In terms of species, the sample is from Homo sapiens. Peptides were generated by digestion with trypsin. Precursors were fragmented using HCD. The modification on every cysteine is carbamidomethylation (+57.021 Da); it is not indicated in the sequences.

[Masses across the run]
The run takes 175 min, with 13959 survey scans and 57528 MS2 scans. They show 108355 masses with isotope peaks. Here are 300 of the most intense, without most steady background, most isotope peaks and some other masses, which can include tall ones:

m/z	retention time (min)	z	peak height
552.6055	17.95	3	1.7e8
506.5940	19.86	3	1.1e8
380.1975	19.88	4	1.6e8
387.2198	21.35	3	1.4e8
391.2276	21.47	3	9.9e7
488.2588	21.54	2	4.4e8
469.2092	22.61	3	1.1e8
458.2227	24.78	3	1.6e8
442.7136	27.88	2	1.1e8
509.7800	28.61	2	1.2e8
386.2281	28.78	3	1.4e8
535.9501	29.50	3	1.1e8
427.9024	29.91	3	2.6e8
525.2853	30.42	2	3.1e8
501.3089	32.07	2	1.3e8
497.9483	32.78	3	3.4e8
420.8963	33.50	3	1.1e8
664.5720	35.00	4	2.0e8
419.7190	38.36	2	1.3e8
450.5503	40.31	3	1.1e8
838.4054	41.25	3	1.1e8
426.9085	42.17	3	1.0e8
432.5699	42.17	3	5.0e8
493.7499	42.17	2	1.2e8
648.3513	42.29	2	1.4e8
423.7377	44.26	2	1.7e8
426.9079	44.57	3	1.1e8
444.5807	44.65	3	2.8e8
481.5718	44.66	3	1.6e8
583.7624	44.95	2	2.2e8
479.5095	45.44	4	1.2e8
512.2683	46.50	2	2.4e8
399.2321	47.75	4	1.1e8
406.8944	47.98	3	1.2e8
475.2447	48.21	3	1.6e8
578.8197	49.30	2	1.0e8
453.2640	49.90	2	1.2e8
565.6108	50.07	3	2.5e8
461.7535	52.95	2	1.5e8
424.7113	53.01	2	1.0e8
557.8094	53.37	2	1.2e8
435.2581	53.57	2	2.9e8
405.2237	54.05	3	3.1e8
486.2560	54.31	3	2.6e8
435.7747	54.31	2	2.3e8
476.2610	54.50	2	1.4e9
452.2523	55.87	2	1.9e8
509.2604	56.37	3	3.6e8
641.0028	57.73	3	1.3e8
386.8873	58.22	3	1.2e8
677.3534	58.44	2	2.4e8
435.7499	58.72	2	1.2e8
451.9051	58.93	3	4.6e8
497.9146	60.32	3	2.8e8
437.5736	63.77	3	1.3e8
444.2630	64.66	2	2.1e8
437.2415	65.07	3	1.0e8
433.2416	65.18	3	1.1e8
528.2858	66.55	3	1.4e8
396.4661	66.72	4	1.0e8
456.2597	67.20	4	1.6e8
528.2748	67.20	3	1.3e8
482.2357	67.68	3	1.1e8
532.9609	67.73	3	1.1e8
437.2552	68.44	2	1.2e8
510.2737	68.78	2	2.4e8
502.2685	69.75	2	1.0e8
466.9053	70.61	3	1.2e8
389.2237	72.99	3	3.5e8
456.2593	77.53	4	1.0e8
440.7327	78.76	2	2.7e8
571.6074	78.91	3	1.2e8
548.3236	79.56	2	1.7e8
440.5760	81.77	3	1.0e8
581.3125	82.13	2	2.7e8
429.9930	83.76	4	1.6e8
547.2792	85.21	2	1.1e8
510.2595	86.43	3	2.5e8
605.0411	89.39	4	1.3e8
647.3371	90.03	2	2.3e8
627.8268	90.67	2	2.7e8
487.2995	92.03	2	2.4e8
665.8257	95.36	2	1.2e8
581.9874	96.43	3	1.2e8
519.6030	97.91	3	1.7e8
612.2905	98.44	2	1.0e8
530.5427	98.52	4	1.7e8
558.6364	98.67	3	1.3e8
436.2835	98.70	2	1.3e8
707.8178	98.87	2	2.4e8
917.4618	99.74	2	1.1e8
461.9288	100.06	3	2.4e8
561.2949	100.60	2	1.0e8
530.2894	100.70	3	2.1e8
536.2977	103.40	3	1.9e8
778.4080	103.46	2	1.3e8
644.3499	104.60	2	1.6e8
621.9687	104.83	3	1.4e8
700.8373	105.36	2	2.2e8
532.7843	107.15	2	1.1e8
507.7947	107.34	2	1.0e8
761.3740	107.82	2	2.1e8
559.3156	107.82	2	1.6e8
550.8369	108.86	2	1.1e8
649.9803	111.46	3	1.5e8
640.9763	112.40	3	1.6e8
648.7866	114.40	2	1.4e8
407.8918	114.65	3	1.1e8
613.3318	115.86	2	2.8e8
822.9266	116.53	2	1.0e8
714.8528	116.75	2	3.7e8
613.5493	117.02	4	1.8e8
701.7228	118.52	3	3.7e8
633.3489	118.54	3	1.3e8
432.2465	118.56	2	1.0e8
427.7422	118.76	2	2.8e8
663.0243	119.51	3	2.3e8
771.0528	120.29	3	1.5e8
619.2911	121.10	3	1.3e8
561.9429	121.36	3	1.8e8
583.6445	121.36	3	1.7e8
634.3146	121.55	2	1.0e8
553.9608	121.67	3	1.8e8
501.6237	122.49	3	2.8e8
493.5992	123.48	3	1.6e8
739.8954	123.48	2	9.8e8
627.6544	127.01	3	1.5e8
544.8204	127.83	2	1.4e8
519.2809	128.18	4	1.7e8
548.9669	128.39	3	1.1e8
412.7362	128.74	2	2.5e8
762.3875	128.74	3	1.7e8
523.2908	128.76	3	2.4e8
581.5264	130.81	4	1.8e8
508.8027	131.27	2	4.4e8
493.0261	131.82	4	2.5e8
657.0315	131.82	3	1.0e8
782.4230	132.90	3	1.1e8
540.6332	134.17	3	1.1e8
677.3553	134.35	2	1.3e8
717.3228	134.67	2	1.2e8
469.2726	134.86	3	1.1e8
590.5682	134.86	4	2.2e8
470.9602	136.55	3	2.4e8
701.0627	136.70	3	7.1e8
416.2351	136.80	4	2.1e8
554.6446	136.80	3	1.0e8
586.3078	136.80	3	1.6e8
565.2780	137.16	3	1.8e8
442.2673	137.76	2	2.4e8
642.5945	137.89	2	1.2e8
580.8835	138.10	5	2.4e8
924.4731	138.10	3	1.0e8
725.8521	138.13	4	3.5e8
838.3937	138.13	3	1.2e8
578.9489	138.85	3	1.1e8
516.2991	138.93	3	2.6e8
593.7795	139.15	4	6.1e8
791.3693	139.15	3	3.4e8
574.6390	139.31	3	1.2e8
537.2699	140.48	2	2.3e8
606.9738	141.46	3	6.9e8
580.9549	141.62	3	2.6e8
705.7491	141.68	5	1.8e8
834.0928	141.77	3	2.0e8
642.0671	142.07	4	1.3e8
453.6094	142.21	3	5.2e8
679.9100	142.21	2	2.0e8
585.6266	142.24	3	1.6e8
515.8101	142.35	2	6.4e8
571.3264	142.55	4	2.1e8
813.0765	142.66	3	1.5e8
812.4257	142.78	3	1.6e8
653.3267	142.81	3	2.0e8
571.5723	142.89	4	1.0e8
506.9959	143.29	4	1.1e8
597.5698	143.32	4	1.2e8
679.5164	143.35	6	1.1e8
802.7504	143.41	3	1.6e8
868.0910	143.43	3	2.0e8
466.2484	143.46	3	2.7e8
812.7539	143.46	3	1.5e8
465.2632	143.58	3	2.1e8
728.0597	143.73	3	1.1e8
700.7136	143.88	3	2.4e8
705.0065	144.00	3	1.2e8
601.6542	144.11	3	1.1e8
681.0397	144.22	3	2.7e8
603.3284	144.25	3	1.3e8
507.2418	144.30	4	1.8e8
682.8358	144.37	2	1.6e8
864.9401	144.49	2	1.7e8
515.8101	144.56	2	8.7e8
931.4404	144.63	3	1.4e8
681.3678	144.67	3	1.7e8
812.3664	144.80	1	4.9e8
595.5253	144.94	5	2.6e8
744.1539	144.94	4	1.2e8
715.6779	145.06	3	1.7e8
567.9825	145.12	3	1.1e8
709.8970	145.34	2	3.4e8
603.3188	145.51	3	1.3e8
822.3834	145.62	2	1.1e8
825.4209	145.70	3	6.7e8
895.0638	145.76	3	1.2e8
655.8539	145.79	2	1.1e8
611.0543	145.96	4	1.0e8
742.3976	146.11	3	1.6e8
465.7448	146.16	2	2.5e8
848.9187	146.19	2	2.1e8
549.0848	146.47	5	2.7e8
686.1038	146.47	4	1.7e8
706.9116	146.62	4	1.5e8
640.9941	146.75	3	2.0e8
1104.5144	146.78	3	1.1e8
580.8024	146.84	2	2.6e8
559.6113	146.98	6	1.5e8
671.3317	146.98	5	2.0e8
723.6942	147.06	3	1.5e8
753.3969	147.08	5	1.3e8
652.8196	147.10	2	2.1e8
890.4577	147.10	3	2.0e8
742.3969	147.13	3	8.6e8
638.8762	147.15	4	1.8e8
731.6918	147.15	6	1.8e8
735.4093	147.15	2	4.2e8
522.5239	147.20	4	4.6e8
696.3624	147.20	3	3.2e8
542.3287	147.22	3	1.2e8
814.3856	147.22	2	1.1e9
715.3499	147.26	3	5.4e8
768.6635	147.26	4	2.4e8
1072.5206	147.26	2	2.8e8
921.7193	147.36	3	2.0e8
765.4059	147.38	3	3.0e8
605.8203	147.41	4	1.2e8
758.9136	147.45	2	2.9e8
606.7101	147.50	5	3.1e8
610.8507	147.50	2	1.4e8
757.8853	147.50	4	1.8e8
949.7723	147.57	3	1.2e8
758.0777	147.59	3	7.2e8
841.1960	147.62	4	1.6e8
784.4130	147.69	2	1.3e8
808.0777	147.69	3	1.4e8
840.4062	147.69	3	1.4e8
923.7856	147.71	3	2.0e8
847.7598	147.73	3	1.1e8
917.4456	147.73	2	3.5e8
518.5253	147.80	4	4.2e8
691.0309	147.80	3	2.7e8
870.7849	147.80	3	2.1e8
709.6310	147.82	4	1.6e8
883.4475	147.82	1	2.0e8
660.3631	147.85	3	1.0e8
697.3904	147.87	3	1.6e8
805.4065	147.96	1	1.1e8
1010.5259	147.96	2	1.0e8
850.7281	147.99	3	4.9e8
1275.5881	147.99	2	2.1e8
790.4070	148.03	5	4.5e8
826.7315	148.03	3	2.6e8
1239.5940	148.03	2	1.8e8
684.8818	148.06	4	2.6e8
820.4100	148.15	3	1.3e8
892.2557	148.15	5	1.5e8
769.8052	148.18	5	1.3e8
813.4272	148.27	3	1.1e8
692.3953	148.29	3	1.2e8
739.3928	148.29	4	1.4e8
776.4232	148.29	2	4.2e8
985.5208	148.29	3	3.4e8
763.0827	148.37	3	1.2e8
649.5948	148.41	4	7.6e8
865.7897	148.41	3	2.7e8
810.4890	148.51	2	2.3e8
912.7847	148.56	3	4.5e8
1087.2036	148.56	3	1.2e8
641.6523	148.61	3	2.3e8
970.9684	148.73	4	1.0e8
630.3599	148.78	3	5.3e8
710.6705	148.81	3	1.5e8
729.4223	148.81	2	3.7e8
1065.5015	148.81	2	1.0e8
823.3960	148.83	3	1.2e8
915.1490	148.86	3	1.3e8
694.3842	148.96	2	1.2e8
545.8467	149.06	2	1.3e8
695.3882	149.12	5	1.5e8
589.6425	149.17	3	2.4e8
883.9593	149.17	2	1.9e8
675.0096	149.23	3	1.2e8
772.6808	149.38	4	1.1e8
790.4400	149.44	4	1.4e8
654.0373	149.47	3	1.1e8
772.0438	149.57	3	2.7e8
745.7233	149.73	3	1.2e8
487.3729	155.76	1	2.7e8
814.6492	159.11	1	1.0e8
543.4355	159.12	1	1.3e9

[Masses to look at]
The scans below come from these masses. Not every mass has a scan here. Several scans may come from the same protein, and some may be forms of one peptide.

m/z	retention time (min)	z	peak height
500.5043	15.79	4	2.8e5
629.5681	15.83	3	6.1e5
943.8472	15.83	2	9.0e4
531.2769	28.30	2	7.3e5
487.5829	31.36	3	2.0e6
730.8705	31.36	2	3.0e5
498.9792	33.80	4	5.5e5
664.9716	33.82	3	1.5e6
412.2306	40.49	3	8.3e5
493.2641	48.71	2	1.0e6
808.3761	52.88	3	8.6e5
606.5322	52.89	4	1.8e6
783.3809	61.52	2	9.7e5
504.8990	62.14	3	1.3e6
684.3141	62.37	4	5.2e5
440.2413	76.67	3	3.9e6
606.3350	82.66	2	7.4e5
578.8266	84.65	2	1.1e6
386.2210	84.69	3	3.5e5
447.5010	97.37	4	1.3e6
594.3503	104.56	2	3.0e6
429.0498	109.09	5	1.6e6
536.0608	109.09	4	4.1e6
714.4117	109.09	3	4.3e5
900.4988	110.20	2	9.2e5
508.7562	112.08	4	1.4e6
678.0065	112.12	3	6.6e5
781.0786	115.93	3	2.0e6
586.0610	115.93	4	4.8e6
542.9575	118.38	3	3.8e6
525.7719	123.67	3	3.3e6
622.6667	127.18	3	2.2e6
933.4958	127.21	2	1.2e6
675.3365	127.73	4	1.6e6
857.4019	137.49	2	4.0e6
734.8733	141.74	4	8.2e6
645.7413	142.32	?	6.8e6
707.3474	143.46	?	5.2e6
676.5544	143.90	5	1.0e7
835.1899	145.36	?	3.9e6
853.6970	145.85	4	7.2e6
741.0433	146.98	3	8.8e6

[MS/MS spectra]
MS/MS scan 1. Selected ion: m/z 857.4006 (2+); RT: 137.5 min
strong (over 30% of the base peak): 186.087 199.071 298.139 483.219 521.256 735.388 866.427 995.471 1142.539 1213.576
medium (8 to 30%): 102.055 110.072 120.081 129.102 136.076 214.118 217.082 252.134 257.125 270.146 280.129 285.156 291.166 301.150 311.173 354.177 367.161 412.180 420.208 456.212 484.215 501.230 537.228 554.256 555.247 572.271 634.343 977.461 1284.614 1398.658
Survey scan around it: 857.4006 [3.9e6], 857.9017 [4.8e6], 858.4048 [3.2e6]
Fragment assignments:
| m/z | ion |
|---|---|
| 291.166 | y3 +GSK |
| 420.208 | y4 +E |
| 521.256 | y5 +T |
| 634.343 | y6 +L |
| 735.388 | y7 +T |
| 866.427 | y8 +M |
| 995.471 | y9 +E |
| 1142.539 | y10 +F |
| 1213.576 | y11 +A |
| 1284.614 | y12 +A |
| 1398.658 | y13 +N |
| 217.082 | b2 +ES |
| 501.230 | b5 +VNA |
| 572.271 | b6 +A |
| 129.102 | y1-H2O |
| 977.461 | y9-H2O |
| 199.071 | b2-H2O |
| 298.139 | b3-H2O |
| 412.180 | b4-H2O |
| 483.219 | b5-H2O |
| 554.256 | b6-H2O |
| 102.055 | a1 |
| 186.087 | int(NA) |
| 214.118 | int(VN) |
| 257.125 | int(NAA) |
| 285.156 | int(VNA) |
| 301.150 | int(SVN) |
| 120.081 | imm(F) |
Peptide candidates:
- ESVNAAFEMTLTEGSK, 99%
From: Enoyl-CoA hydratase, mitochondrial (ECHS1, P30084)

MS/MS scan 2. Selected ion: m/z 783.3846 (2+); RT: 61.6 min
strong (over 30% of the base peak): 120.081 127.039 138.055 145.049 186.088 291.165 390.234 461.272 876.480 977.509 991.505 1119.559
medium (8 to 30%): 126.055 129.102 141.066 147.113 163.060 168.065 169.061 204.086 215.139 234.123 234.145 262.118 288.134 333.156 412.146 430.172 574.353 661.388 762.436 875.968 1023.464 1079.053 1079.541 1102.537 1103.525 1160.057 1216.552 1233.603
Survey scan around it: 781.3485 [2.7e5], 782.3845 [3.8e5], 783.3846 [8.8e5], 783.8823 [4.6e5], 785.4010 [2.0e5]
Fragment assignments: none
Peptide candidates: no peptide assigned

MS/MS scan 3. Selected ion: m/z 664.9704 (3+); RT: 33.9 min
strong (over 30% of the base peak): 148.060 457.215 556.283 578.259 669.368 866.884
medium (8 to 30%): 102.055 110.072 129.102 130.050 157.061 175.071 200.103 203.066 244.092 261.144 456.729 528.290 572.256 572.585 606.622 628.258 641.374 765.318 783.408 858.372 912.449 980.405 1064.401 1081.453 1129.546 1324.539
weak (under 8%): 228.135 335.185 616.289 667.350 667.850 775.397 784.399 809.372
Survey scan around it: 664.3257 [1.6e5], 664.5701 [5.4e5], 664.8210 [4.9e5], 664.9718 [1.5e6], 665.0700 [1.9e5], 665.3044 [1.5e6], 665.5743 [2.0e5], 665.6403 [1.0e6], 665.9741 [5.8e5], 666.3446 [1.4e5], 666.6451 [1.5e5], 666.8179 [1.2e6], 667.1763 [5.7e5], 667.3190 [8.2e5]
Fragment assignments:
| m/z | ion |
|---|---|
| 148.060 | y1 +E |
| 261.144 | y2 +L |
| 628.258 | y5 +HDD |
| 765.318 | y6 +H |
| 980.405 | y8 +SQ |
| 1081.453 | y9 +T |
| 1324.539 | y11 +NE |
| 457.215 | b4 |
| 556.283 | b5 +V |
| 669.368 | b6 +I |
| 335.185 | b6++ |
| 783.408 | b7 +N |
| 912.449 | b8 +E |
| 456.729 | b8++ |
| 809.372 | b14++ |
| 866.884 | b15++ +D |
| 130.050 | y1-H2O |
| 858.372 | b15-NH3++ |
| 528.290 | a5 |
| 641.374 | a6 |
| 228.135 | int(QV) |
| 244.092 | int(NE) |
| 102.055 | imm(E) |
| 110.072 | imm(H) |
Peptide candidates:
- RDGQVINETSQHHDDLE, 99%
From: Vimentin (VIM, P08670)

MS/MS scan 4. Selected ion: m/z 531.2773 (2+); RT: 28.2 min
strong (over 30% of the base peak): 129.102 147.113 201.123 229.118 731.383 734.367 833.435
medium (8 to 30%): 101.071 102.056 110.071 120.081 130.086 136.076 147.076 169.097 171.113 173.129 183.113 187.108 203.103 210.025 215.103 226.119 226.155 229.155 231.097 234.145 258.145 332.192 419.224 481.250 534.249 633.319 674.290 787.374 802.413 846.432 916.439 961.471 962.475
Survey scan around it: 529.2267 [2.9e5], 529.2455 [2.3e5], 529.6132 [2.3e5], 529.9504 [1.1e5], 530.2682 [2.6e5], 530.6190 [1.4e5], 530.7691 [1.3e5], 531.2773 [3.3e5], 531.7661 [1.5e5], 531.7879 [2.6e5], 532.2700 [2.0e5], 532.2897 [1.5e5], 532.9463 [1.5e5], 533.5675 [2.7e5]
Fragment assignments:
| m/z | ion |
|---|---|
| 147.113 | y1 +K |
| 234.145 | y2 +S |
| 419.224 | y4 +GQ |
| 534.249 | y5 +D |
| 633.319 | y6 +V |
| 734.367 | y7 +T |
| 833.435 | y8 +V |
| 962.475 | y9 +E |
| 229.118 | b2 +VE |
| 129.102 | y1-H2O |
| 130.086 | y1-NH3 |
| 201.123 | a2 |
| 187.108 | int(VD-CO) |
| 215.103 | int(VD) |
| 101.071 | imm(Q) |
| 102.056 | imm(E) |
Peptide candidates:
- VEVTVDGQSK, 99%
From: E3 ubiquitin-protein ligase Itchy homolog (ITCH, Q96J02)

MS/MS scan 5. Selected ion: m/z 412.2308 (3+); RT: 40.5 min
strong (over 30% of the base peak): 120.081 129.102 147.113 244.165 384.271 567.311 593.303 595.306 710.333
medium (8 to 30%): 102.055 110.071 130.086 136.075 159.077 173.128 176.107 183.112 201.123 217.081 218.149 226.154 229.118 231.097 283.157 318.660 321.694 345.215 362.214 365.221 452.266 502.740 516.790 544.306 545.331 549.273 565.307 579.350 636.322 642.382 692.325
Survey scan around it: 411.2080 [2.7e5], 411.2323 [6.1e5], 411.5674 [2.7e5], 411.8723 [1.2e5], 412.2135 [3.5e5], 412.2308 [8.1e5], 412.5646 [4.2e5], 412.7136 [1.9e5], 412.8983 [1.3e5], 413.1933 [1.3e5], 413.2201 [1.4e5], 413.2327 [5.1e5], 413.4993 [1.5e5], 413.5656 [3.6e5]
Fragment assignments:
| m/z | ion |
|---|---|
| 147.113 | y1 +K |
| 244.165 | y2 +P |
| 345.215 | y3 +T |
| 545.331 | y5 +SL |
| 642.382 | y6 +P |
| 321.694 | y6++ |
| 544.306 | y10++ |
| 593.303 | b5 |
| 129.102 | y1-H2O |
| 130.086 | y1-NH3 |
| 226.154 | y2-H2O |
| 565.307 | a5 |
| 120.081 | imm(F) |
Peptide candidates:
- FTRSTPSLTPK, 99%
From: Cytoplasmic polyadenylation element-binding protein 2 (CPEB2, Q7Z5Q1)

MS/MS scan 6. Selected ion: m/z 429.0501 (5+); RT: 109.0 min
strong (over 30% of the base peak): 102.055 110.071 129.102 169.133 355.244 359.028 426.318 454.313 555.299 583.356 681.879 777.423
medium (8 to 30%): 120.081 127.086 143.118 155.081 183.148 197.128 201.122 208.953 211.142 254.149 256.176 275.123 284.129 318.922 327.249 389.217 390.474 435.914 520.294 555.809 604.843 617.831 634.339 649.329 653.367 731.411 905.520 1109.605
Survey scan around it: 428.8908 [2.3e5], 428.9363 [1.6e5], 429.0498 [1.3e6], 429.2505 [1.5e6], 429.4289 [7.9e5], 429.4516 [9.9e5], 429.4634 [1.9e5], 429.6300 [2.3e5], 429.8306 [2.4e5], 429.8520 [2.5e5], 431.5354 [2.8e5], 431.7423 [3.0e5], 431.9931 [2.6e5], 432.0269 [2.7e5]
Fragment assignments:
| m/z | ion |
|---|---|
| 777.423 | y6 |
| 389.217 | y6++ |
| 905.520 | y7 +K |
| 1109.605 | y9 +GF |
| 604.843 | y10++ +V |
| 653.367 | y11++ +P |
| 435.914 | y11+++ |
| 681.879 | y12++ +G |
| 731.411 | y13++ +V |
| 520.294 | y14+++ +P |
| 256.176 | b2 +RV |
| 355.244 | b3 +V |
| 454.313 | b4 +V |
| 583.356 | b5 +E |
| 129.102 | y1-H2O |
| 120.081 | b2-NH3++ |
| 327.249 | a3 |
| 426.318 | a4 |
| 127.086 | int(GP-CO) |
| 155.081 | int(GP) |
| 169.133 | int(PV-CO) |
| 197.128 | int(PV) |
| 254.149 | int(PVG) |
| 102.055 | imm(E) |
Peptide candidates:
- RVVVEPVGPVGFKPETFRK, 99%
From: Large ribosomal subunit protein mL37 (MRPL37, Q9BZE1)

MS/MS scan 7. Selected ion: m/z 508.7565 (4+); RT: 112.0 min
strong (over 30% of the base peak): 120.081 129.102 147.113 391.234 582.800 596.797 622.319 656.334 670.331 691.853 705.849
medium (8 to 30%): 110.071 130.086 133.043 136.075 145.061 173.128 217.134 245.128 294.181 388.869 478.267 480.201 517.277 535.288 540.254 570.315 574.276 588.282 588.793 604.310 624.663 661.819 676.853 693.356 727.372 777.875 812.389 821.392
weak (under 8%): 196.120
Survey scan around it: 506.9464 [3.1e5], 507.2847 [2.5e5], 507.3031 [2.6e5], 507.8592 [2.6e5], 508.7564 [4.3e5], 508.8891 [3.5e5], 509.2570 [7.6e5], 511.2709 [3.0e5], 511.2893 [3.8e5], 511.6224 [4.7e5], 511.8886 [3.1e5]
Fragment assignments:
| m/z | ion |
|---|---|
| 147.113 | y1 +K |
| 294.181 | y2 +F |
| 391.234 | y3 +P |
| 196.120 | y3++ |
| 478.267 | y4 +S |
| 535.288 | y5 +G |
| 622.319 | y6 +S |
| 693.356 | y7 +A |
| 676.853 | y13++ |
| 727.372 | y14++ +T |
| 570.315 | y16+++ +RV |
| 624.663 | y17+++ +Y |
| 480.201 | b3 +CYR |
| 540.254 | b9++ |
| 596.797 | b10++ +I |
| 670.331 | b11++ +F |
| 705.849 | b12++ +A |
| 777.875 | b14++ +SG |
| 821.392 | b15++ +S |
| 129.102 | y1-H2O |
| 130.086 | y1-NH3 |
| 517.277 | y5-H2O |
| 604.310 | y6-H2O |
| 588.282 | b10-NH3++ |
| 661.819 | b11-NH3++ |
| 812.389 | b15-H2O++ |
| 133.043 | a1 |
| 145.061 | int(SG) |
| 217.134 | int(PF-CO) |
| 245.128 | int(PF) |
| 120.081 | imm(F) |
| 136.075 | imm(Y) |
Peptide candidates:
- CYRVTEGRGIFASGSPFK, 99%
From: NADP-dependent malic enzyme, mitochondrial (ME3, Q16798)

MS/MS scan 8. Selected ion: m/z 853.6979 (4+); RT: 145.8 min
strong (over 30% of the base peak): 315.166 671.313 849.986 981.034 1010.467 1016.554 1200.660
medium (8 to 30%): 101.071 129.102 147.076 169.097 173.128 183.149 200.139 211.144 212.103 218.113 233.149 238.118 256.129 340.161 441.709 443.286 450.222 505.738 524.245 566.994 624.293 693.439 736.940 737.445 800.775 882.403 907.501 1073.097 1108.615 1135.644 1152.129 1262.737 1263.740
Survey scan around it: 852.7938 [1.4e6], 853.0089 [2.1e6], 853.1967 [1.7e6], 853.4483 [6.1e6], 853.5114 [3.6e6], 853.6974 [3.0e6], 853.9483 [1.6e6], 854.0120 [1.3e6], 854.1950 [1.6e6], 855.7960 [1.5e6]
Fragment assignments:
| m/z | ion |
|---|---|
| 736.940 | y14++ |
| 849.986 | y16++ +PE |
| 566.994 | y16+++ |
| 907.501 | y17++ +D |
| 981.034 | y18++ +F |
| 1016.554 | y19++ +A |
| 1073.097 | y20++ +L |
| 1108.615 | y21++ +A |
| 1152.129 | y22++ +S |
| 1200.660 | y23++ +P |
| 800.775 | y23+++ |
| 524.245 | b5 |
| 671.313 | b6 +F |
| 882.403 | b8 +PN |
| 441.709 | b8++ |
| 1010.467 | b9 +Q |
| 505.738 | b9++ |
| 129.102 | y1-H2O |
| 624.293 | b12-H2O++ |
| 173.128 | a2 |
| 212.103 | int(PN) |
| 238.118 | int(PSA-H2O) |
| 256.129 | int(PSA) |
| 315.166 | int(SGAV) |
| 340.161 | int(PNQ) |
| 101.071 | imm(Q) |
| 737.445 | y14++ isotope |
Peptide candidates:
- TVEHGFPNQPSALAFDPELRIMAIGTRSGAVK isolated at M+2, 90%
From: Lethal(2) giant larvae protein homolog 1 (LLGL1, Q15334)

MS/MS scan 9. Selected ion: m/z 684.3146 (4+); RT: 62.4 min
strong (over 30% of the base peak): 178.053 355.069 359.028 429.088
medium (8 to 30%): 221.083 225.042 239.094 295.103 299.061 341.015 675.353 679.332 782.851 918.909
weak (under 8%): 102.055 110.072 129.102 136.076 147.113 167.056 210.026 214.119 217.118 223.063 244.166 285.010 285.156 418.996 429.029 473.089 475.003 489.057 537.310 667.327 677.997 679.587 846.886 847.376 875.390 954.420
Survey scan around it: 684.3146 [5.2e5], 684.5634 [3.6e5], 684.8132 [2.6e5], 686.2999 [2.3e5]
Fragment assignments:
| m/z | ion |
|---|---|
| 147.113 | y1 +K |
| 537.310 | y4 +YRA |
| 782.851 | y14++ |
| 846.886 | y16++ +GA |
| 875.390 | y17++ +G |
| 918.909 | y18++ +S |
| 954.420 | y19++ +A |
| 129.102 | y1-H2O |
| 667.327 | b10-H2O |
| 102.055 | imm(E) |
| 110.072 | imm(H) |
| 136.076 | imm(Y) |
Peptide candidates:
- GGGSAAAAAAAAASGGAGSDNSVEHSDYRAK, 60%
- something unlisted, 40%
From: Pre-B-cell leukemia transcription factor 1 (PBX1, P40424), if the peptide is right

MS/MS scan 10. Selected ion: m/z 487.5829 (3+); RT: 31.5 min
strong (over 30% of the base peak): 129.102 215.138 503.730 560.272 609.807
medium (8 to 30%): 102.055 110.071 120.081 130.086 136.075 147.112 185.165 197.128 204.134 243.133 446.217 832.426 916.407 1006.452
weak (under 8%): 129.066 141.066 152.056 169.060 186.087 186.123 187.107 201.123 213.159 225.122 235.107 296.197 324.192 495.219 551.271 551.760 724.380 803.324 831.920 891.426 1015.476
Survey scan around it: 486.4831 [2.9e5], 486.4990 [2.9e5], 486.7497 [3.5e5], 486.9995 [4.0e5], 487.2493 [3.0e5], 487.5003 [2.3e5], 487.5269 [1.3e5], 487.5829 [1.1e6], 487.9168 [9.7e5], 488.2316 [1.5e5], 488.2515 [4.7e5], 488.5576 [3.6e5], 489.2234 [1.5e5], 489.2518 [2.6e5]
Fragment assignments:
| m/z | ion |
|---|---|
| 147.112 | y1 +K |
| 204.134 | y2 +G |
| 891.426 | y8 |
| 446.217 | y8++ |
| 1006.452 | y9 +D |
| 503.730 | y9++ |
| 560.272 | y10++ +L |
| 609.807 | y11++ +V |
| 243.133 | b2 +EL |
| 129.102 | y1-H2O |
| 130.086 | y1-NH3 |
| 186.123 | y2-H2O |
| 187.107 | y2-NH3 |
| 495.219 | y9-NH3++ |
| 551.271 | y10-H2O++ |
| 551.760 | y10-NH3++ |
| 225.122 | b2-H2O |
| 324.192 | b3-H2O |
| 102.055 | a1 |
| 215.138 | a2 |
| 185.165 | int(LV-CO) |
| 213.159 | int(LV) |
Peptide candidates:
- ELVLDNSRSNEGK, 99%
From: Acidic leucine-rich nuclear phosphoprotein 32 family member A (ANP32A, P39687)

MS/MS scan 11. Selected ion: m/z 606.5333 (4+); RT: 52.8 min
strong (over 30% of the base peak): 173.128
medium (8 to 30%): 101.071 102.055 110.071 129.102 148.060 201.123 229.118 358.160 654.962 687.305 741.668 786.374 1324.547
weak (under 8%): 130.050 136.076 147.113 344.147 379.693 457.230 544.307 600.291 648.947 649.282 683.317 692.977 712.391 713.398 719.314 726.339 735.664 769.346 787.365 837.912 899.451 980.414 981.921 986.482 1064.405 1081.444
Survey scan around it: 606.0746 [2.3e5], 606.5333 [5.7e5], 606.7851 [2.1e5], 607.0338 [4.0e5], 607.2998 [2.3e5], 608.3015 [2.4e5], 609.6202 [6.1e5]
Relative to scan 3, the neutral mass is about 430.21 Da heavier. Shared peaks include that scan's y1, y8, y9 and y11. Moved by the same mass: that scan's b5 to 986.482 (b9 here).
Fragment assignments:
| m/z | ion |
|---|---|
| 148.060 | y1 +E |
| 980.414 | y8 |
| 1081.444 | y9 +T |
| 1324.547 | y11 +NE |
| 719.314 | y12++ +I |
| 741.668 | y19+++ |
| 201.123 | b2 +TV |
| 986.482 | b9 |
| 683.317 | b18+++ |
| 130.050 | y1-H2O |
| 358.160 | y3-H2O |
| 173.128 | a2 |
| 229.118 | int(VE) |
| 344.147 | int(DDL) |
| 101.071 | imm(Q) |
| 102.055 | imm(E) |
| 110.071 | imm(H) |
Peptide candidates:
- TVETRDGQVINETSQHHDDLE, 90%
From: Vimentin (VIM, P08670)

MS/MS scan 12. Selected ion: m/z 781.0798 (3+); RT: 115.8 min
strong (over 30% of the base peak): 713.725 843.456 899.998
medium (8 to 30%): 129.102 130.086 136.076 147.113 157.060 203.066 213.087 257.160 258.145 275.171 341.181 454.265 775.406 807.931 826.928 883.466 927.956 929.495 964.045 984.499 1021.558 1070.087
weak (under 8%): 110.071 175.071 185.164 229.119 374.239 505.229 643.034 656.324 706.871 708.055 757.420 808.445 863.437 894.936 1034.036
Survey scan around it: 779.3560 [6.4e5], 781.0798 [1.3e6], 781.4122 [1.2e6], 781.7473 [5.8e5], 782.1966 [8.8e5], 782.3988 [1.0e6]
Fragment assignments:
| m/z | ion |
|---|---|
| 147.113 | y1 +K |
| 275.171 | y2 +Q |
| 374.239 | y3 +V |
| 929.495 | y8 |
| 757.420 | y13++ |
| 807.931 | y14++ +T |
| 843.456 | y15++ +A |
| 899.998 | y16++ +L |
| 964.045 | y17++ +K |
| 1021.558 | y18++ +D |
| 1070.087 | y19++ +P |
| 713.725 | y19+++ |
| 203.066 | b2 +SD |
| 656.324 | b6 |
| 706.871 | b13++ |
| 863.437 | b16++ +SPE |
| 927.956 | b17++ +E |
| 984.499 | b18++ +I |
| 1034.036 | b19++ +V |
| 129.102 | y1-H2O |
| 130.086 | y1-NH3 |
| 257.160 | y2-H2O |
| 258.145 | y2-NH3 |
| 175.071 | a2 |
| 775.406 | prec-NH3+++ |
| 213.087 | int(DP) |
| 341.181 | int(PDK) |
| 454.265 | int(PDKL) |
Peptide candidates:
- SDPDKLATVRITDSPEEIVQK, 99%
From: Tryptophan--tRNA ligase, mitochondrial (WARS2, Q9UGM6)

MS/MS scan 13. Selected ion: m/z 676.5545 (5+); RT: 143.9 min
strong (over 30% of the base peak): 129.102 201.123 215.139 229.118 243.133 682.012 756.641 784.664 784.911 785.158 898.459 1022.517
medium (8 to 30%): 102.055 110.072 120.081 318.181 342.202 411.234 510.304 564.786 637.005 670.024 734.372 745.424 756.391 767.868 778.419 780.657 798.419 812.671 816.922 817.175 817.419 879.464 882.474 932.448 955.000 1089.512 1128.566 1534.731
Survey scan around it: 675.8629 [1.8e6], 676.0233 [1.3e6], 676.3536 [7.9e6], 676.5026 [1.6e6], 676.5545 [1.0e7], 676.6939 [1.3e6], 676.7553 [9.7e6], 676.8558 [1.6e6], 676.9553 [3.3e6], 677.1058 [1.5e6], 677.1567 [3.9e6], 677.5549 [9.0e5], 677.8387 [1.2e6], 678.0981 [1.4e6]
Fragment assignments:
| m/z | ion |
|---|---|
| 318.181 | y3 +GNK |
| 745.424 | y7 |
| 882.474 | y8 +H |
| 734.372 | y13++ |
| 798.419 | y14++ +K |
| 898.459 | y16++ +AE |
| 955.000 | y17++ +L |
| 637.005 | y17+++ |
| 670.024 | y18+++ +V |
| 243.133 | b2 +LE |
| 1128.566 | b11 |
| 564.786 | b11++ |
| 129.102 | y1-H2O |
| 215.139 | a2 |
| 342.202 | int(LEV) |
| 102.055 | imm(E) |
| 110.072 | imm(H) |
Peptide candidates:
- LELSDNRVSGGLEVLAEKCPNLTHLNLSGNK isolated at M+1, 90%
From: Acidic leucine-rich nuclear phosphoprotein 32 family member A (ANP32A, P39687)

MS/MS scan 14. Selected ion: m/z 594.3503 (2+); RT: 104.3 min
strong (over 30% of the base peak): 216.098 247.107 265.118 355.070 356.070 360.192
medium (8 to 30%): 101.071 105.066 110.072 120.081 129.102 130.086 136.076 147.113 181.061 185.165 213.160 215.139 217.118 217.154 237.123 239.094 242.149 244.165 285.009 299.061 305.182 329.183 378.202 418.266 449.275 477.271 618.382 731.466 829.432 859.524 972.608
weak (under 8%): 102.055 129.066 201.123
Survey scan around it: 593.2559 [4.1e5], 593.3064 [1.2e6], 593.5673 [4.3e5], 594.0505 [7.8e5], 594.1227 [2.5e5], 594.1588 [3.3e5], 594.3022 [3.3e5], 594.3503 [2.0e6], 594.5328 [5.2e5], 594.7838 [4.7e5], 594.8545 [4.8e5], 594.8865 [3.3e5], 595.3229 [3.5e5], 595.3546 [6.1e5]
Fragment assignments:
| m/z | ion |
|---|---|
| 147.113 | y1 +K |
| 305.182 | y3 +SA |
| 418.266 | y4 +I |
| 618.382 | y6 +TV |
| 731.466 | y7 +I |
| 859.524 | y8 +Q |
| 972.608 | y9 +L |
| 216.098 | b2 +SQ |
| 329.183 | b3 +L |
| 129.102 | y1-H2O |
| 130.086 | y1-NH3 |
| 201.123 | y2-NH3 |
| 101.071 | imm(Q) |
Peptide candidates:
- SQLQITVISAK, 99%
From: E3 ubiquitin-protein ligase Itchy homolog (ITCH, Q96J02)

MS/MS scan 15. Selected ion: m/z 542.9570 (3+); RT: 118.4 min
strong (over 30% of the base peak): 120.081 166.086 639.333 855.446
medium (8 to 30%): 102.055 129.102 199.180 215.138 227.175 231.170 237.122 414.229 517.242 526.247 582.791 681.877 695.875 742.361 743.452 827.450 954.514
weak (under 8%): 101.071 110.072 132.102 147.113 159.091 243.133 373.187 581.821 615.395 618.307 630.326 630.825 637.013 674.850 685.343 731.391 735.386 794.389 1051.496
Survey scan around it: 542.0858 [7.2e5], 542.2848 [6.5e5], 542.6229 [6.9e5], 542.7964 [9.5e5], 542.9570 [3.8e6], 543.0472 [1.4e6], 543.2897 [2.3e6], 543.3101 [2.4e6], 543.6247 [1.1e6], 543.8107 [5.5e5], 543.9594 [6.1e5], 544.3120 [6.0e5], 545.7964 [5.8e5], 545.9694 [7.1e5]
Fragment assignments:
| m/z | ion |
|---|---|
| 166.086 | y1 +F |
| 237.122 | y2 +A |
| 227.175 | b2 +LL |
| 581.821 | b10++ |
| 639.333 | b11++ +D |
| 695.875 | b12++ +L |
| 731.391 | b13++ +A |
| 630.326 | b11-H2O++ |
| 630.825 | b11-NH3++ |
| 199.180 | a2 |
| 215.138 | int(LE-CO) |
| 243.133 | int(LE) |
| 101.071 | imm(Q) |
| 102.055 | imm(E) |
| 110.072 | imm(H) |
| 120.081 | imm(F) |
Peptide candidates:
- LLEQGLRHSQDLAF, 85%
- something unlisted, 15%
From: Fatty acid synthase (FASN, P49327)

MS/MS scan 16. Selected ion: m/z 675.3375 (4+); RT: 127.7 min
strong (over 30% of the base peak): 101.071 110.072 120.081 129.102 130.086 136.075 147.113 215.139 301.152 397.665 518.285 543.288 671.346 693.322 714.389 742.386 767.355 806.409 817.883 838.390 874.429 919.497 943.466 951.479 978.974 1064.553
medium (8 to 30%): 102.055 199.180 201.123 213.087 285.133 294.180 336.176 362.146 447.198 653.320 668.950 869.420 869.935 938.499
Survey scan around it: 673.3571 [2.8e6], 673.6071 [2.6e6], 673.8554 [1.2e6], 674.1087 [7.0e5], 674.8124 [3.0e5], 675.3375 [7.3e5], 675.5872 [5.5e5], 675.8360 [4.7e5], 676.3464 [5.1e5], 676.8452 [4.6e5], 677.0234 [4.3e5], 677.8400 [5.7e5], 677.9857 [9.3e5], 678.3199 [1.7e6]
Fragment assignments:
| m/z | ion |
|---|---|
| 147.113 | y1 +K |
| 294.180 | y2 +F |
| 767.355 | y6 |
| 838.390 | y7 +A |
| 951.479 | y8 +I |
| 1064.553 | y9 +L |
| 978.974 | y18++ |
| 543.288 | b5 |
| 671.346 | b6 +Q |
| 336.176 | b6++ |
| 742.386 | b7 +A |
| 817.883 | b16++ |
| 874.429 | b17++ +L |
| 129.102 | y1-H2O |
| 130.086 | y1-NH3 |
| 714.389 | a7 |
| 213.087 | int(PD) |
| 101.071 | imm(Q) |
| 102.055 | imm(E) |
| 110.072 | imm(H) |
| 120.081 | imm(F) |
Peptide candidates:
- SRDLAQAPDMQGGHAVLIASEEQFK, 90%
From: Lethal(2) giant larvae protein homolog 1 (LLGL1, Q15334)

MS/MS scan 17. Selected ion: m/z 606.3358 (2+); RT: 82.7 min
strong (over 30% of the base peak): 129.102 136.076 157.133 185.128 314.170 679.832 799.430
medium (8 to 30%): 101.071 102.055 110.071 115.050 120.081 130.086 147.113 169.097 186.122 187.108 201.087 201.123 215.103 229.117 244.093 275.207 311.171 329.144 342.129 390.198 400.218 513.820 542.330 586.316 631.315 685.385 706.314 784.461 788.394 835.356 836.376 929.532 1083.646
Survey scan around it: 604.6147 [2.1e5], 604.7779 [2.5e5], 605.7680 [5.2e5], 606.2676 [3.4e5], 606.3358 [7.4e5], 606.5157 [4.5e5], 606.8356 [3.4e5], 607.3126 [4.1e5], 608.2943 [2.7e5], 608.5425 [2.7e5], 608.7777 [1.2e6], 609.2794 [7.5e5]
Fragment assignments:
| m/z | ion |
|---|---|
| 147.113 | y1 +K |
| 390.198 | y4 +GGE |
| 799.430 | y9 |
| 400.218 | y9++ |
| 185.128 | b2 +AL |
| 314.170 | b3 +E |
| 129.102 | y1-H2O |
| 130.086 | y1-NH3 |
| 157.133 | a2 |
| 244.093 | int(GGE) |
| 311.171 | int(PAAA) |
| 102.055 | imm(E) |
Peptide candidates:
- ALEVPAAAVGGEK, 80%
- something unlisted, 20%
From: Lethal(2) giant larvae protein homolog 1 (LLGL1, Q15334), if the peptide is right

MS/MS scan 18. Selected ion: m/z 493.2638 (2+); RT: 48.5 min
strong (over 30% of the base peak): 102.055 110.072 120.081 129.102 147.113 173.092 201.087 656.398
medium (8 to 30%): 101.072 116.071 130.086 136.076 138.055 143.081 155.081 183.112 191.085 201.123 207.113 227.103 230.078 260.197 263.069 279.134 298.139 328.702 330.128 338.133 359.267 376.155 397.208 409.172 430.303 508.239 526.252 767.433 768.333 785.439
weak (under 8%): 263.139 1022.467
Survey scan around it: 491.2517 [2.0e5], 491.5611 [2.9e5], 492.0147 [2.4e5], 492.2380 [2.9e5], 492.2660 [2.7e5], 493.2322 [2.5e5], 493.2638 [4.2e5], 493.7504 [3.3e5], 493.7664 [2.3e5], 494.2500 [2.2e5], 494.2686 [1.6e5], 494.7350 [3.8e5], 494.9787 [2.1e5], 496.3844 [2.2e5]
Fragment assignments:
| m/z | ion |
|---|---|
| 147.113 | y1 +K |
| 260.197 | y2 +L |
| 359.267 | y3 +V |
| 430.303 | y4 +A |
| 656.398 | y6 +PE |
| 328.702 | y6++ |
| 785.439 | y7 +E |
| 201.087 | b2 +AE |
| 330.128 | b3 +E |
| 129.102 | y1-H2O |
| 130.086 | y1-NH3 |
| 767.433 | y7-H2O |
| 409.172 | b4-H2O |
| 173.092 | a2 |
| 227.103 | int(EP) |
| 298.139 | int(PEA) |
| 397.208 | int(PEAV) |
| 102.055 | imm(E) |
Peptide candidates:
- AEEPEAVLK, 99%
From: Fatty acid synthase (FASN, P49327)

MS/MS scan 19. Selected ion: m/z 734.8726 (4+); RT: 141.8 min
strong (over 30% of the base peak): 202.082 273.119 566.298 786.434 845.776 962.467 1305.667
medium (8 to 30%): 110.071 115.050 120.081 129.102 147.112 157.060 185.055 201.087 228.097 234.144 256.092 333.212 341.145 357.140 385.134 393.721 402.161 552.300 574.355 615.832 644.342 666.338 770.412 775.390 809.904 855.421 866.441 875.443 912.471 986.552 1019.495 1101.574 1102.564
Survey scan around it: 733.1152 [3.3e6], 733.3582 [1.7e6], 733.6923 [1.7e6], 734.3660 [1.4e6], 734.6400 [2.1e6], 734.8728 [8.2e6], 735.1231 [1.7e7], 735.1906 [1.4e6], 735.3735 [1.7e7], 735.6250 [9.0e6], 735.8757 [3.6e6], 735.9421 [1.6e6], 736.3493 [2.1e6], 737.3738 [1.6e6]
Fragment assignments:
| m/z | ion |
|---|---|
| 147.112 | y1 +K |
| 234.144 | y2 +S |
| 333.212 | y3 +V |
| 574.355 | y5 +QL |
| 786.434 | y7 +PD |
| 393.721 | y7++ |
| 986.552 | y9 +SL |
| 1101.574 | y10 +D |
| 1305.667 | y12 +GF |
| 770.412 | y22+++ |
| 845.776 | y24+++ +PE |
| 912.471 | y26+++ +AE |
| 202.082 | b2 +SN |
| 273.119 | b3 +A |
| 402.161 | b4 +E |
| 129.102 | y1-H2O |
| 185.055 | b2-NH3 |
| 256.092 | b3-NH3 |
| 385.134 | b4-NH3 |
| 115.050 | int(GG) |
| 201.087 | int(AE) |
| 341.145 | int(PDQ) |
| 110.071 | imm(H) |
| 120.081 | imm(F) |
Peptide candidates:
- SNAEPEPRSLSLGGHVGFDSLPDQLVSK, 90%
From: Septin-8 (SEPTIN8, Q92599)

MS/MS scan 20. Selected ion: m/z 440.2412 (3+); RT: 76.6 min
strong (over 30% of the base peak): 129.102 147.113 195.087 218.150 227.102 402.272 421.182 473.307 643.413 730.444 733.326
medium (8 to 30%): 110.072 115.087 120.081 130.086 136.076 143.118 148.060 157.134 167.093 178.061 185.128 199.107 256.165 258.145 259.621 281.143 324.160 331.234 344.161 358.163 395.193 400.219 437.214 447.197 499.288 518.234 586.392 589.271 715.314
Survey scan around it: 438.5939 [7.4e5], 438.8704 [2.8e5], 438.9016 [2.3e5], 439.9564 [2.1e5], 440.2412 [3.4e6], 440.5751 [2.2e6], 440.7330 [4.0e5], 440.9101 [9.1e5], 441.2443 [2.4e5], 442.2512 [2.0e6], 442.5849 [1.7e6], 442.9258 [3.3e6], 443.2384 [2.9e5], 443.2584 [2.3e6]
Fragment assignments:
| m/z | ion |
|---|---|
| 147.113 | y1 +K |
| 218.150 | y2 +A |
| 331.234 | y3 +L |
| 402.272 | y4 +A |
| 473.307 | y5 +A |
| 586.392 | y6 +L |
| 643.413 | y7 +G |
| 730.444 | y8 +S |
| 195.087 | b2 +GH |
| 421.182 | b4 +PE |
| 518.234 | b5 +P |
| 259.621 | b5++ |
| 589.271 | b6 +A |
| 733.326 | b8 +SG |
| 129.102 | y1-H2O |
| 130.086 | y1-NH3 |
| 715.314 | b8-H2O |
| 358.163 | b8-H2O++ |
| 167.093 | a2 |
| 157.134 | int(LA-CO) |
| 185.128 | int(LA) |
| 199.107 | int(PE-CO) |
| 227.102 | int(PE) |
| 256.165 | int(LAA) |
| 258.145 | int(SGL) |
| 395.193 | int(PEPA) |
| 110.072 | imm(H) |
Peptide candidates:
- GHPEPASGLAALAK, 99%
From: Fatty acid synthase (FASN, P49327)

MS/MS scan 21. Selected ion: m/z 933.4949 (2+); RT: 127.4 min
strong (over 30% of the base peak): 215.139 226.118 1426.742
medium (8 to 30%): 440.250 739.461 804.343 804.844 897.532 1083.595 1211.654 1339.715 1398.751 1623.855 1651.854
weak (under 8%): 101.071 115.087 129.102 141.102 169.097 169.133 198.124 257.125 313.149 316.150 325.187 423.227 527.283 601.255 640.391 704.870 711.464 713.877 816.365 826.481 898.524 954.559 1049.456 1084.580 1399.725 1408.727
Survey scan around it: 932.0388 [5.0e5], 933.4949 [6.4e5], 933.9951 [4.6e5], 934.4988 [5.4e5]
Fragment assignments:
| m/z | ion |
|---|---|
| 215.139 | y2 +PV |
| 440.250 | y4 +PQ |
| 527.283 | y5 +S |
| 640.391 | b5 |
| 739.461 | b6 +V |
| 897.532 | b8 +SA |
| 954.559 | b9 +G |
| 1083.595 | b10 +E |
| 1211.654 | b11 +Q |
| 1339.715 | b12 +Q |
| 1426.742 | b13 +S |
| 713.877 | b13++ |
| 1651.854 | b15 +PQ |
| 325.187 | y3-H2O |
| 423.227 | y4-NH3 |
| 1408.727 | b13-H2O |
| 704.870 | b13-H2O++ |
| 711.464 | a6 |
| 1398.751 | a13 |
| 1623.855 | a15 |
| 198.124 | int(PQ-CO) |
| 226.118 | int(PQ) |
| 257.125 | int(QQ) |
| 313.149 | int(QSP) |
| 101.071 | imm(Q) |
Peptide candidates:
- LWARIVSAGEQQSPQPV, 99%
From: Lethal(2) giant larvae protein homolog 1 (LLGL1, Q15334)

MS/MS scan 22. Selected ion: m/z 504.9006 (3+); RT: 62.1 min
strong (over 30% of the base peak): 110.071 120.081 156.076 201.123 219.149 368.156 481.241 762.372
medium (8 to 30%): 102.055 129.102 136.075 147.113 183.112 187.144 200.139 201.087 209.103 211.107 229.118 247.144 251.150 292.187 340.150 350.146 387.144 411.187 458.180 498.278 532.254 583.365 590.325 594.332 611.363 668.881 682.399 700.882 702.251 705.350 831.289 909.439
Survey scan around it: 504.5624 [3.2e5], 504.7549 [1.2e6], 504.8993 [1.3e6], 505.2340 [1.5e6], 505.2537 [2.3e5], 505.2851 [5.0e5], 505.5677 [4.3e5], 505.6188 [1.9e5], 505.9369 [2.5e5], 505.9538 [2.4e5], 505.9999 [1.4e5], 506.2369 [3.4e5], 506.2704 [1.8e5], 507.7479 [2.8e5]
Fragment assignments:
| m/z | ion |
|---|---|
| 387.144 | y3 +HAC |
| 458.180 | y4 +A |
| 702.251 | y6 +DE |
| 831.289 | y7 +E |
| 498.278 | b4 |
| 611.363 | b5 +L |
| 682.399 | b6 +A |
| 211.107 | b2-NH3 |
| 594.332 | b5-NH3 |
| 909.439 | b8-NH3 |
| 200.139 | a2 |
| 583.365 | a5 |
| 102.055 | imm(E) |
| 110.071 | imm(H) |
Peptide candidates:
- NLRNLAEDEAHAC, 99%
From: Lethal(2) giant larvae protein homolog 1 (LLGL1, Q15334)

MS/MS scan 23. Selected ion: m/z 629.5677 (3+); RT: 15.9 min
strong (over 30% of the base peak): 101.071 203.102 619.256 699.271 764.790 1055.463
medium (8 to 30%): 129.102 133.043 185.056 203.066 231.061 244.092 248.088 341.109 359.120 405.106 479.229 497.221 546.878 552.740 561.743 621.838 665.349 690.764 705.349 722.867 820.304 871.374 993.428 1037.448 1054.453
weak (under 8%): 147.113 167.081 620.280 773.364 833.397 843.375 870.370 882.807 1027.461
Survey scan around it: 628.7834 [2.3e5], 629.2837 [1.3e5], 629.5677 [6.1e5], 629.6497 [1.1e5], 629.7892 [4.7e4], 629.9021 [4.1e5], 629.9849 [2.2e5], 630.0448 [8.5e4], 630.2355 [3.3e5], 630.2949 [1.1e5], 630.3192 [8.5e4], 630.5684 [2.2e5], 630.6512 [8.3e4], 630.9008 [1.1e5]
Fragment assignments:
| m/z | ion |
|---|---|
| 147.113 | y1 +K |
| 705.349 | y7 |
| 833.397 | y8 +Q |
| 993.428 | y9 +C |
| 497.221 | y9++ |
| 561.743 | y10++ +E |
| 619.256 | y11++ +D |
| 699.271 | y12++ +C |
| 764.790 | y13++ +M |
| 231.061 | b2 +DD |
| 359.120 | b3 +Q |
| 129.102 | y1-H2O |
| 552.740 | y10-H2O++ |
| 690.764 | y12-NH3++ |
| 820.304 | y14-NH3++ |
| 341.109 | b3-H2O |
| 203.066 | a2 |
| 244.092 | int(DQ) |
| 405.106 | int(CDE) |
| 101.071 | imm(Q) |
| 133.043 | imm(C(cam)) |
Peptide candidates:
- DDQMCDECQGARCGGK, 99%
From: Cytoplasmic polyadenylation element-binding protein 2 (CPEB2, Q7Z5Q1)

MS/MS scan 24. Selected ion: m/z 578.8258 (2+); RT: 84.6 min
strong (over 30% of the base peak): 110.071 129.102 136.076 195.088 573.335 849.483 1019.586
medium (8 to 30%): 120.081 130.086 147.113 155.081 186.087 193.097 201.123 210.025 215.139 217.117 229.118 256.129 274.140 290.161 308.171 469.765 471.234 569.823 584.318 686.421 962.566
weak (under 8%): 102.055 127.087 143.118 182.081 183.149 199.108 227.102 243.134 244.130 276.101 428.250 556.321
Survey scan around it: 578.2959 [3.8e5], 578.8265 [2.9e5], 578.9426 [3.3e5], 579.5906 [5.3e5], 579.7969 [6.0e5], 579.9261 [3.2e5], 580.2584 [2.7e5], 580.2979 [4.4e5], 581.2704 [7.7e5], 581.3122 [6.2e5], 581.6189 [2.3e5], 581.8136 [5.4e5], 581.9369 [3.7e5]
Fragment assignments:
| m/z | ion |
|---|---|
| 573.335 | y5 |
| 686.421 | y6 +L |
| 849.483 | y7 +Y |
| 962.566 | y8 +L |
| 1019.586 | y9 +G |
| 195.088 | b2 +HG |
| 308.171 | b3 +L |
| 471.234 | b4 +Y |
| 584.318 | b5 +L |
| 469.765 | b8++ +PTR |
| 102.055 | y1-H2O |
| 201.123 | y2-H2O |
| 290.161 | b3-H2O |
| 556.321 | a5 |
| 569.823 | prec-H2O++ |
| 199.108 | int(PT) |
| 110.071 | imm(H) |
| 136.076 | imm(Y) |
Peptide candidates:
- HGLYLPTRVT, 99%
From: Fatty acid synthase (FASN, P49327)

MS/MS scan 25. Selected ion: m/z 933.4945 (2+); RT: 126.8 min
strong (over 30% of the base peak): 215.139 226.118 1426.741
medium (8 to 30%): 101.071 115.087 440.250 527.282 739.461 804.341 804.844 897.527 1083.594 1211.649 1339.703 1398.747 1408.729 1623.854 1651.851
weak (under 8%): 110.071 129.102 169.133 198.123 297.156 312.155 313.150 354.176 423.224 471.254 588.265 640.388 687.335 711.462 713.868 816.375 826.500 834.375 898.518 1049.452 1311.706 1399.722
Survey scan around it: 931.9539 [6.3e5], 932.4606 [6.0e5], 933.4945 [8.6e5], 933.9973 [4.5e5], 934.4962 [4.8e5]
The same precursor as scan 21. The peaks in common include scan 21's b11, b12, b13, b13++, b15, y2, y4 and y5.
Fragment assignments:
| m/z | ion |
|---|---|
| 215.139 | y2 +PV |
| 440.250 | y4 +PQ |
| 527.282 | y5 +S |
| 640.388 | b5 |
| 739.461 | b6 +V |
| 826.500 | b7 +S |
| 897.527 | b8 +A |
| 1083.594 | b10 +GE |
| 1211.649 | b11 +Q |
| 1339.703 | b12 +Q |
| 1426.741 | b13 +S |
| 713.868 | b13++ |
| 1651.851 | b15 +PQ |
| 423.224 | y4-NH3 |
| 1408.729 | b13-H2O |
| 711.462 | a6 |
| 1311.706 | a12 |
| 1398.747 | a13 |
| 1623.854 | a15 |
| 198.123 | int(PQ-CO) |
| 226.118 | int(PQ) |
| 313.150 | int(QSP) |
| 101.071 | imm(Q) |
Peptide candidates:
- LWARIVSAGEQQSPQPV, 99%
From: Lethal(2) giant larvae protein homolog 1 (LLGL1, Q15334)

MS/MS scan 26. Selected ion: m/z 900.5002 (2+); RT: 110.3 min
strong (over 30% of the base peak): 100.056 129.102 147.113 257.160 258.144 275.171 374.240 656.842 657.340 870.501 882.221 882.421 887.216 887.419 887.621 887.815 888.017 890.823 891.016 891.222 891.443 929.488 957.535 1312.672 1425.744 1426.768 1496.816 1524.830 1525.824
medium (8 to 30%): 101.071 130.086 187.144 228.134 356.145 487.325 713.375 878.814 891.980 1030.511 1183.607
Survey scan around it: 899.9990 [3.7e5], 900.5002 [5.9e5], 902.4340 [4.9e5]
Fragment assignments:
| m/z | ion |
|---|---|
| 147.113 | y1 +K |
| 275.171 | y2 +Q |
| 374.240 | y3 +V |
| 487.325 | y4 +I |
| 929.488 | y8 |
| 870.501 | b8 |
| 957.535 | b9 +S |
| 1312.672 | b12 +PEE |
| 656.842 | b12++ |
| 1425.744 | b13 +I |
| 713.375 | b13++ |
| 1524.830 | b14 +V |
| 129.102 | y1-H2O |
| 130.086 | y1-NH3 |
| 257.160 | y2-H2O |
| 258.144 | y2-NH3 |
| 1496.816 | y13-NH3 |
| 228.134 | int(VQ) |
| 356.145 | int(PEE) |
| 101.071 | imm(Q) |
| 657.340 | b12++ isotope |
| 1525.824 | b14 isotope |
Peptide candidates:
- LATVRITDSPEEIVQK isolated at M+1, 90%
From: Tryptophan--tRNA ligase, mitochondrial (WARS2, Q9UGM6)

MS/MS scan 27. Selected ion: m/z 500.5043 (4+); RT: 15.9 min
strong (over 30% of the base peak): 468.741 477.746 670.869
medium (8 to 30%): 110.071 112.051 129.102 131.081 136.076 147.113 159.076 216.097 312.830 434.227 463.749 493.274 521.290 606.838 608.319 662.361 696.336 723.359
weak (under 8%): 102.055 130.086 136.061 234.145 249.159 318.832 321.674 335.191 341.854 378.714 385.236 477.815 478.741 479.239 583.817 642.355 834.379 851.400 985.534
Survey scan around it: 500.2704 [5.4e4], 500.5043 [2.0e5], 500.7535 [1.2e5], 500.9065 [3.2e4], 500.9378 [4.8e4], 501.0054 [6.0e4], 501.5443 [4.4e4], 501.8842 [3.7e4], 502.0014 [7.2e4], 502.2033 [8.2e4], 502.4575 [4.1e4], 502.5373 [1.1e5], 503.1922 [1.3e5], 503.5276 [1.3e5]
Fragment assignments:
| m/z | ion |
|---|---|
| 147.113 | y1 +K |
| 234.145 | y2 +S |
| 335.191 | y3 +T |
| 521.290 | y5 +SV |
| 608.319 | y6 +S |
| 723.359 | y7 +D |
| 851.400 | y8 +Q |
| 642.355 | b5 |
| 321.674 | b5++ |
| 434.227 | b7++ +PQ |
| 477.746 | b8++ +S |
| 318.832 | b8+++ |
| 696.336 | b12++ |
| 129.102 | y1-H2O |
| 130.086 | y1-NH3 |
| 834.379 | y8-NH3 |
| 468.741 | b8-H2O++ |
| 216.097 | int(QS) |
Peptide candidates:
- RSRQNPQSPPQDSSVTSK, 99%
From: Protein deacetylase HDAC6 (HDAC6, Q9UBN7)

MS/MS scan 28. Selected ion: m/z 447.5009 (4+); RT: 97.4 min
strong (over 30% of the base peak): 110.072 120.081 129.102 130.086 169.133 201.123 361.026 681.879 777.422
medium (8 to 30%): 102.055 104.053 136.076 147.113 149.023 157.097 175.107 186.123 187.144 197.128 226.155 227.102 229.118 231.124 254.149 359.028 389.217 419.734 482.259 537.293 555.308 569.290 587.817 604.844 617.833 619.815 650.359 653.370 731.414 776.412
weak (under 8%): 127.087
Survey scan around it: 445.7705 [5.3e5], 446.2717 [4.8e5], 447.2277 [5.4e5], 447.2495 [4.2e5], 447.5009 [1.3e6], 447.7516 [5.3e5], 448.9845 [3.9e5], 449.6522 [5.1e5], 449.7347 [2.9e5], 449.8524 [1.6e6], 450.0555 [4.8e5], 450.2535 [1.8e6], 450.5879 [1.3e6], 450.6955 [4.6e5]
Relative to scan 6, the neutral mass is about 354.24 Da lighter. Shared peaks include scan 6's y6, y6++, y10++, y11++, y12++ and y13++. Shifted by that mass: that scan's b5 to 229.118 (b2 here).
Fragment assignments:
| m/z | ion |
|---|---|
| 147.113 | y1 +K |
| 777.422 | y6 |
| 389.217 | y6++ |
| 555.308 | y9++ +GFK |
| 604.844 | y10++ +V |
| 653.370 | y11++ +P |
| 681.879 | y12++ +G |
| 731.414 | y13++ +V |
| 229.118 | b2 +VE |
| 482.259 | b5 +PVG |
| 129.102 | y1-H2O |
| 130.086 | y1-NH3 |
| 201.123 | a2 |
| 157.097 | int(VG) |
| 169.133 | int(PV-CO) |
| 197.128 | int(PV) |
| 226.155 | int(KP) |
| 227.102 | int(EP) |
| 254.149 | int(PVG) |
| 102.055 | imm(E) |
| 120.081 | imm(F) |
Peptide candidates:
- VEPVGPVGFKPETFRK, 99%
From: Large ribosomal subunit protein mL37 (MRPL37, Q9BZE1)

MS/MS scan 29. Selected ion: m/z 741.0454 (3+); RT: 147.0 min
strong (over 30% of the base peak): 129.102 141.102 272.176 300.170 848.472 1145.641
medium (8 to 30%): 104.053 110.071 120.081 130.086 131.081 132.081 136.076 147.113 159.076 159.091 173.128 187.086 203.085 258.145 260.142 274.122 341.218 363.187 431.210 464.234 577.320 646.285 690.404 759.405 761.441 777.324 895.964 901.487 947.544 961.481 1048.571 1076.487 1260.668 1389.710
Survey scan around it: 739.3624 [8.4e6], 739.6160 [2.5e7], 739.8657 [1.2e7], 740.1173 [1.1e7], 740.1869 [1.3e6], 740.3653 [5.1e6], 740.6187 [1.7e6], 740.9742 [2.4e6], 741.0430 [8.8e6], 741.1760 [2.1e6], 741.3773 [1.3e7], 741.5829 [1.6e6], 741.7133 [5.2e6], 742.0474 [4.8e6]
Fragment assignments:
| m/z | ion |
|---|---|
| 147.113 | y1 +K |
| 363.187 | y3 +SE |
| 464.234 | y4 +T |
| 577.320 | y5 +L |
| 690.404 | y6 +L |
| 761.441 | y7 +A |
| 848.472 | y8 +S |
| 947.544 | y9 +V |
| 1145.641 | y11 +PT |
| 1260.668 | y12 +D |
| 1389.710 | y13 +E |
| 759.405 | y14++ +K |
| 895.964 | y17++ +AAM |
| 300.170 | b2 +LW |
| 431.210 | b3 +M |
| 1076.487 | b9 |
| 129.102 | y1-H2O |
| 130.086 | y1-NH3 |
| 258.145 | y2-H2O |
| 272.176 | a2 |
| 131.081 | int(SA-CO) |
| 159.076 | int(SA) |
| 203.085 | int(MA) |
| 260.142 | int(MK) |
| 274.122 | int(MAA) |
| 104.053 | imm(M) |
| 159.091 | imm(W) |
Peptide candidates:
- LWMAAMKEDPTVSALLTSEK, 99%
From: Glutathione S-transferase omega-1 (GSTO1, P78417)

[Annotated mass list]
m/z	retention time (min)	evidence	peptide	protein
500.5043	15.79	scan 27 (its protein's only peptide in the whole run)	RSRQNPQSPPQDSSVTSK	HDAC6 (rests on one peptide)
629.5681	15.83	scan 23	DDQMCDECQGARCGGK	CPEB2
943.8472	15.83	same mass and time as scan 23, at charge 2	DDQMCDECQGARCGGK	CPEB2
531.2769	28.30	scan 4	VEVTVDGQSK	ITCH
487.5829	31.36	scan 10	ELVLDNSRSNEGK	ANP32A
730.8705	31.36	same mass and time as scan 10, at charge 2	ELVLDNSRSNEGK	ANP32A
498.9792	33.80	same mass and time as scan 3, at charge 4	RDGQVINETSQHHDDLE	VIM
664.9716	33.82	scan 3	RDGQVINETSQHHDDLE	VIM
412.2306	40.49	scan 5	FTRSTPSLTPK	CPEB2
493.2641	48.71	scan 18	AEEPEAVLK	FASN
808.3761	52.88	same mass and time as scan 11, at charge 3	TVETRDGQVINETSQHHDDLE	VIM
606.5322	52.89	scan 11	TVETRDGQVINETSQHHDDLE	VIM
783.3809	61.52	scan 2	unlabelled	-
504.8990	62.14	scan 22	NLRNLAEDEAHAC	LLGL1
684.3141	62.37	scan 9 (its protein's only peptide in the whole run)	GGGSAAAAAAAAASGGAGSDNSVEHSDYRAK (uncertain)	PBX1, if the peptide is right (rests on one peptide)
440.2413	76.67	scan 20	GHPEPASGLAALAK	FASN
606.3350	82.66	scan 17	ALEVPAAAVGGEK (uncertain)	LLGL1, if the peptide is right
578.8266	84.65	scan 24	HGLYLPTRVT	FASN
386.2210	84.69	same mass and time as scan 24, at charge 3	HGLYLPTRVT	FASN
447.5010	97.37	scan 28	VEPVGPVGFKPETFRK	MRPL37
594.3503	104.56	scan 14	SQLQITVISAK	ITCH
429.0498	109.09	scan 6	RVVVEPVGPVGFKPETFRK	MRPL37
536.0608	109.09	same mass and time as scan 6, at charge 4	RVVVEPVGPVGFKPETFRK	MRPL37
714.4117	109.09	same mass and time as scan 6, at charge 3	RVVVEPVGPVGFKPETFRK	MRPL37
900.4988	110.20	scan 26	LATVRITDSPEEIVQK isolated at M+1	WARS2
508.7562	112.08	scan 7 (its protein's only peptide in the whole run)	CYRVTEGRGIFASGSPFK	ME3 (rests on one peptide)
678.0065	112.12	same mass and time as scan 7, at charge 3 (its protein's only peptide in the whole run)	CYRVTEGRGIFASGSPFK	ME3 (rests on one peptide)
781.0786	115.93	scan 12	SDPDKLATVRITDSPEEIVQK	WARS2
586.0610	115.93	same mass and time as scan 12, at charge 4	SDPDKLATVRITDSPEEIVQK	WARS2
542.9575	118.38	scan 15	LLEQGLRHSQDLAF	FASN
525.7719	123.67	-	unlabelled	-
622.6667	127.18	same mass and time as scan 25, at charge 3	LWARIVSAGEQQSPQPV	LLGL1
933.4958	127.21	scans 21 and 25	LWARIVSAGEQQSPQPV	LLGL1
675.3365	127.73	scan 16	SRDLAQAPDMQGGHAVLIASEEQFK	LLGL1
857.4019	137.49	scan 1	ESVNAAFEMTLTEGSK	ECHS1
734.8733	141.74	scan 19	SNAEPEPRSLSLGGHVGFDSLPDQLVSK	SEPTIN8
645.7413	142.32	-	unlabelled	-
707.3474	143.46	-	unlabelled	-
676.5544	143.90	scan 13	LELSDNRVSGGLEVLAEKCPNLTHLNLSGNK isolated at M+1	ANP32A
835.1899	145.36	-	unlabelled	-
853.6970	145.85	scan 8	TVEHGFPNQPSALAFDPELRIMAIGTRSGAVK isolated at M+2	LLGL1
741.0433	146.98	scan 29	LWMAAMKEDPTVSALLTSEK	GSTO1

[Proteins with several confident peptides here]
- Scans 3 and 11: 2 peptides of Vimentin (VIM, P08670). These scans cover residues 446-466 of its 466 residues.
- Scans 4 and 14: 2 peptides of E3 ubiquitin-protein ligase Itchy homolog (ITCH, Q96J02). These scans cover residues 18-28 and 43-52 of its 903 residues.
- Scans 5 and 23: 2 peptides of Cytoplasmic polyadenylation element-binding protein 2 (CPEB2, Q7Z5Q1). These scans cover residues 180-190 and 523-538 of its 589 residues.
- Scans 6 and 28: 2 peptides of Large ribosomal subunit protein mL37 (MRPL37, Q9BZE1). These scans cover residues 395-413 of its 423 residues.
- Scans 8, 16, 21, 22 and 25: 4 peptides of Lethal(2) giant larvae protein homolog 1 (LLGL1, Q15334). These scans cover residues 28-59, 408-424, 810-834 and 1047-1059 of its 1064 residues. Scan 17 may belong here too.
- Scans 10 and 13: 2 peptides of Acidic leucine-rich nuclear phosphoprotein 32 family member A (ANP32A, P39687). These scans cover residues 21-33 and 69-99 of its 249 residues.
- Scans 12 and 26: 2 peptides of Tryptophan--tRNA ligase, mitochondrial (WARS2, Q9UGM6). These scans cover residues 230-250 of its 360 residues.
- Scans 15, 18, 20 and 24: 4 peptides of Fatty acid synthase (FASN, P49327). These scans cover residues 330-343, 437-450, 1044-1053 and 1858-1866 of its 2511 residues.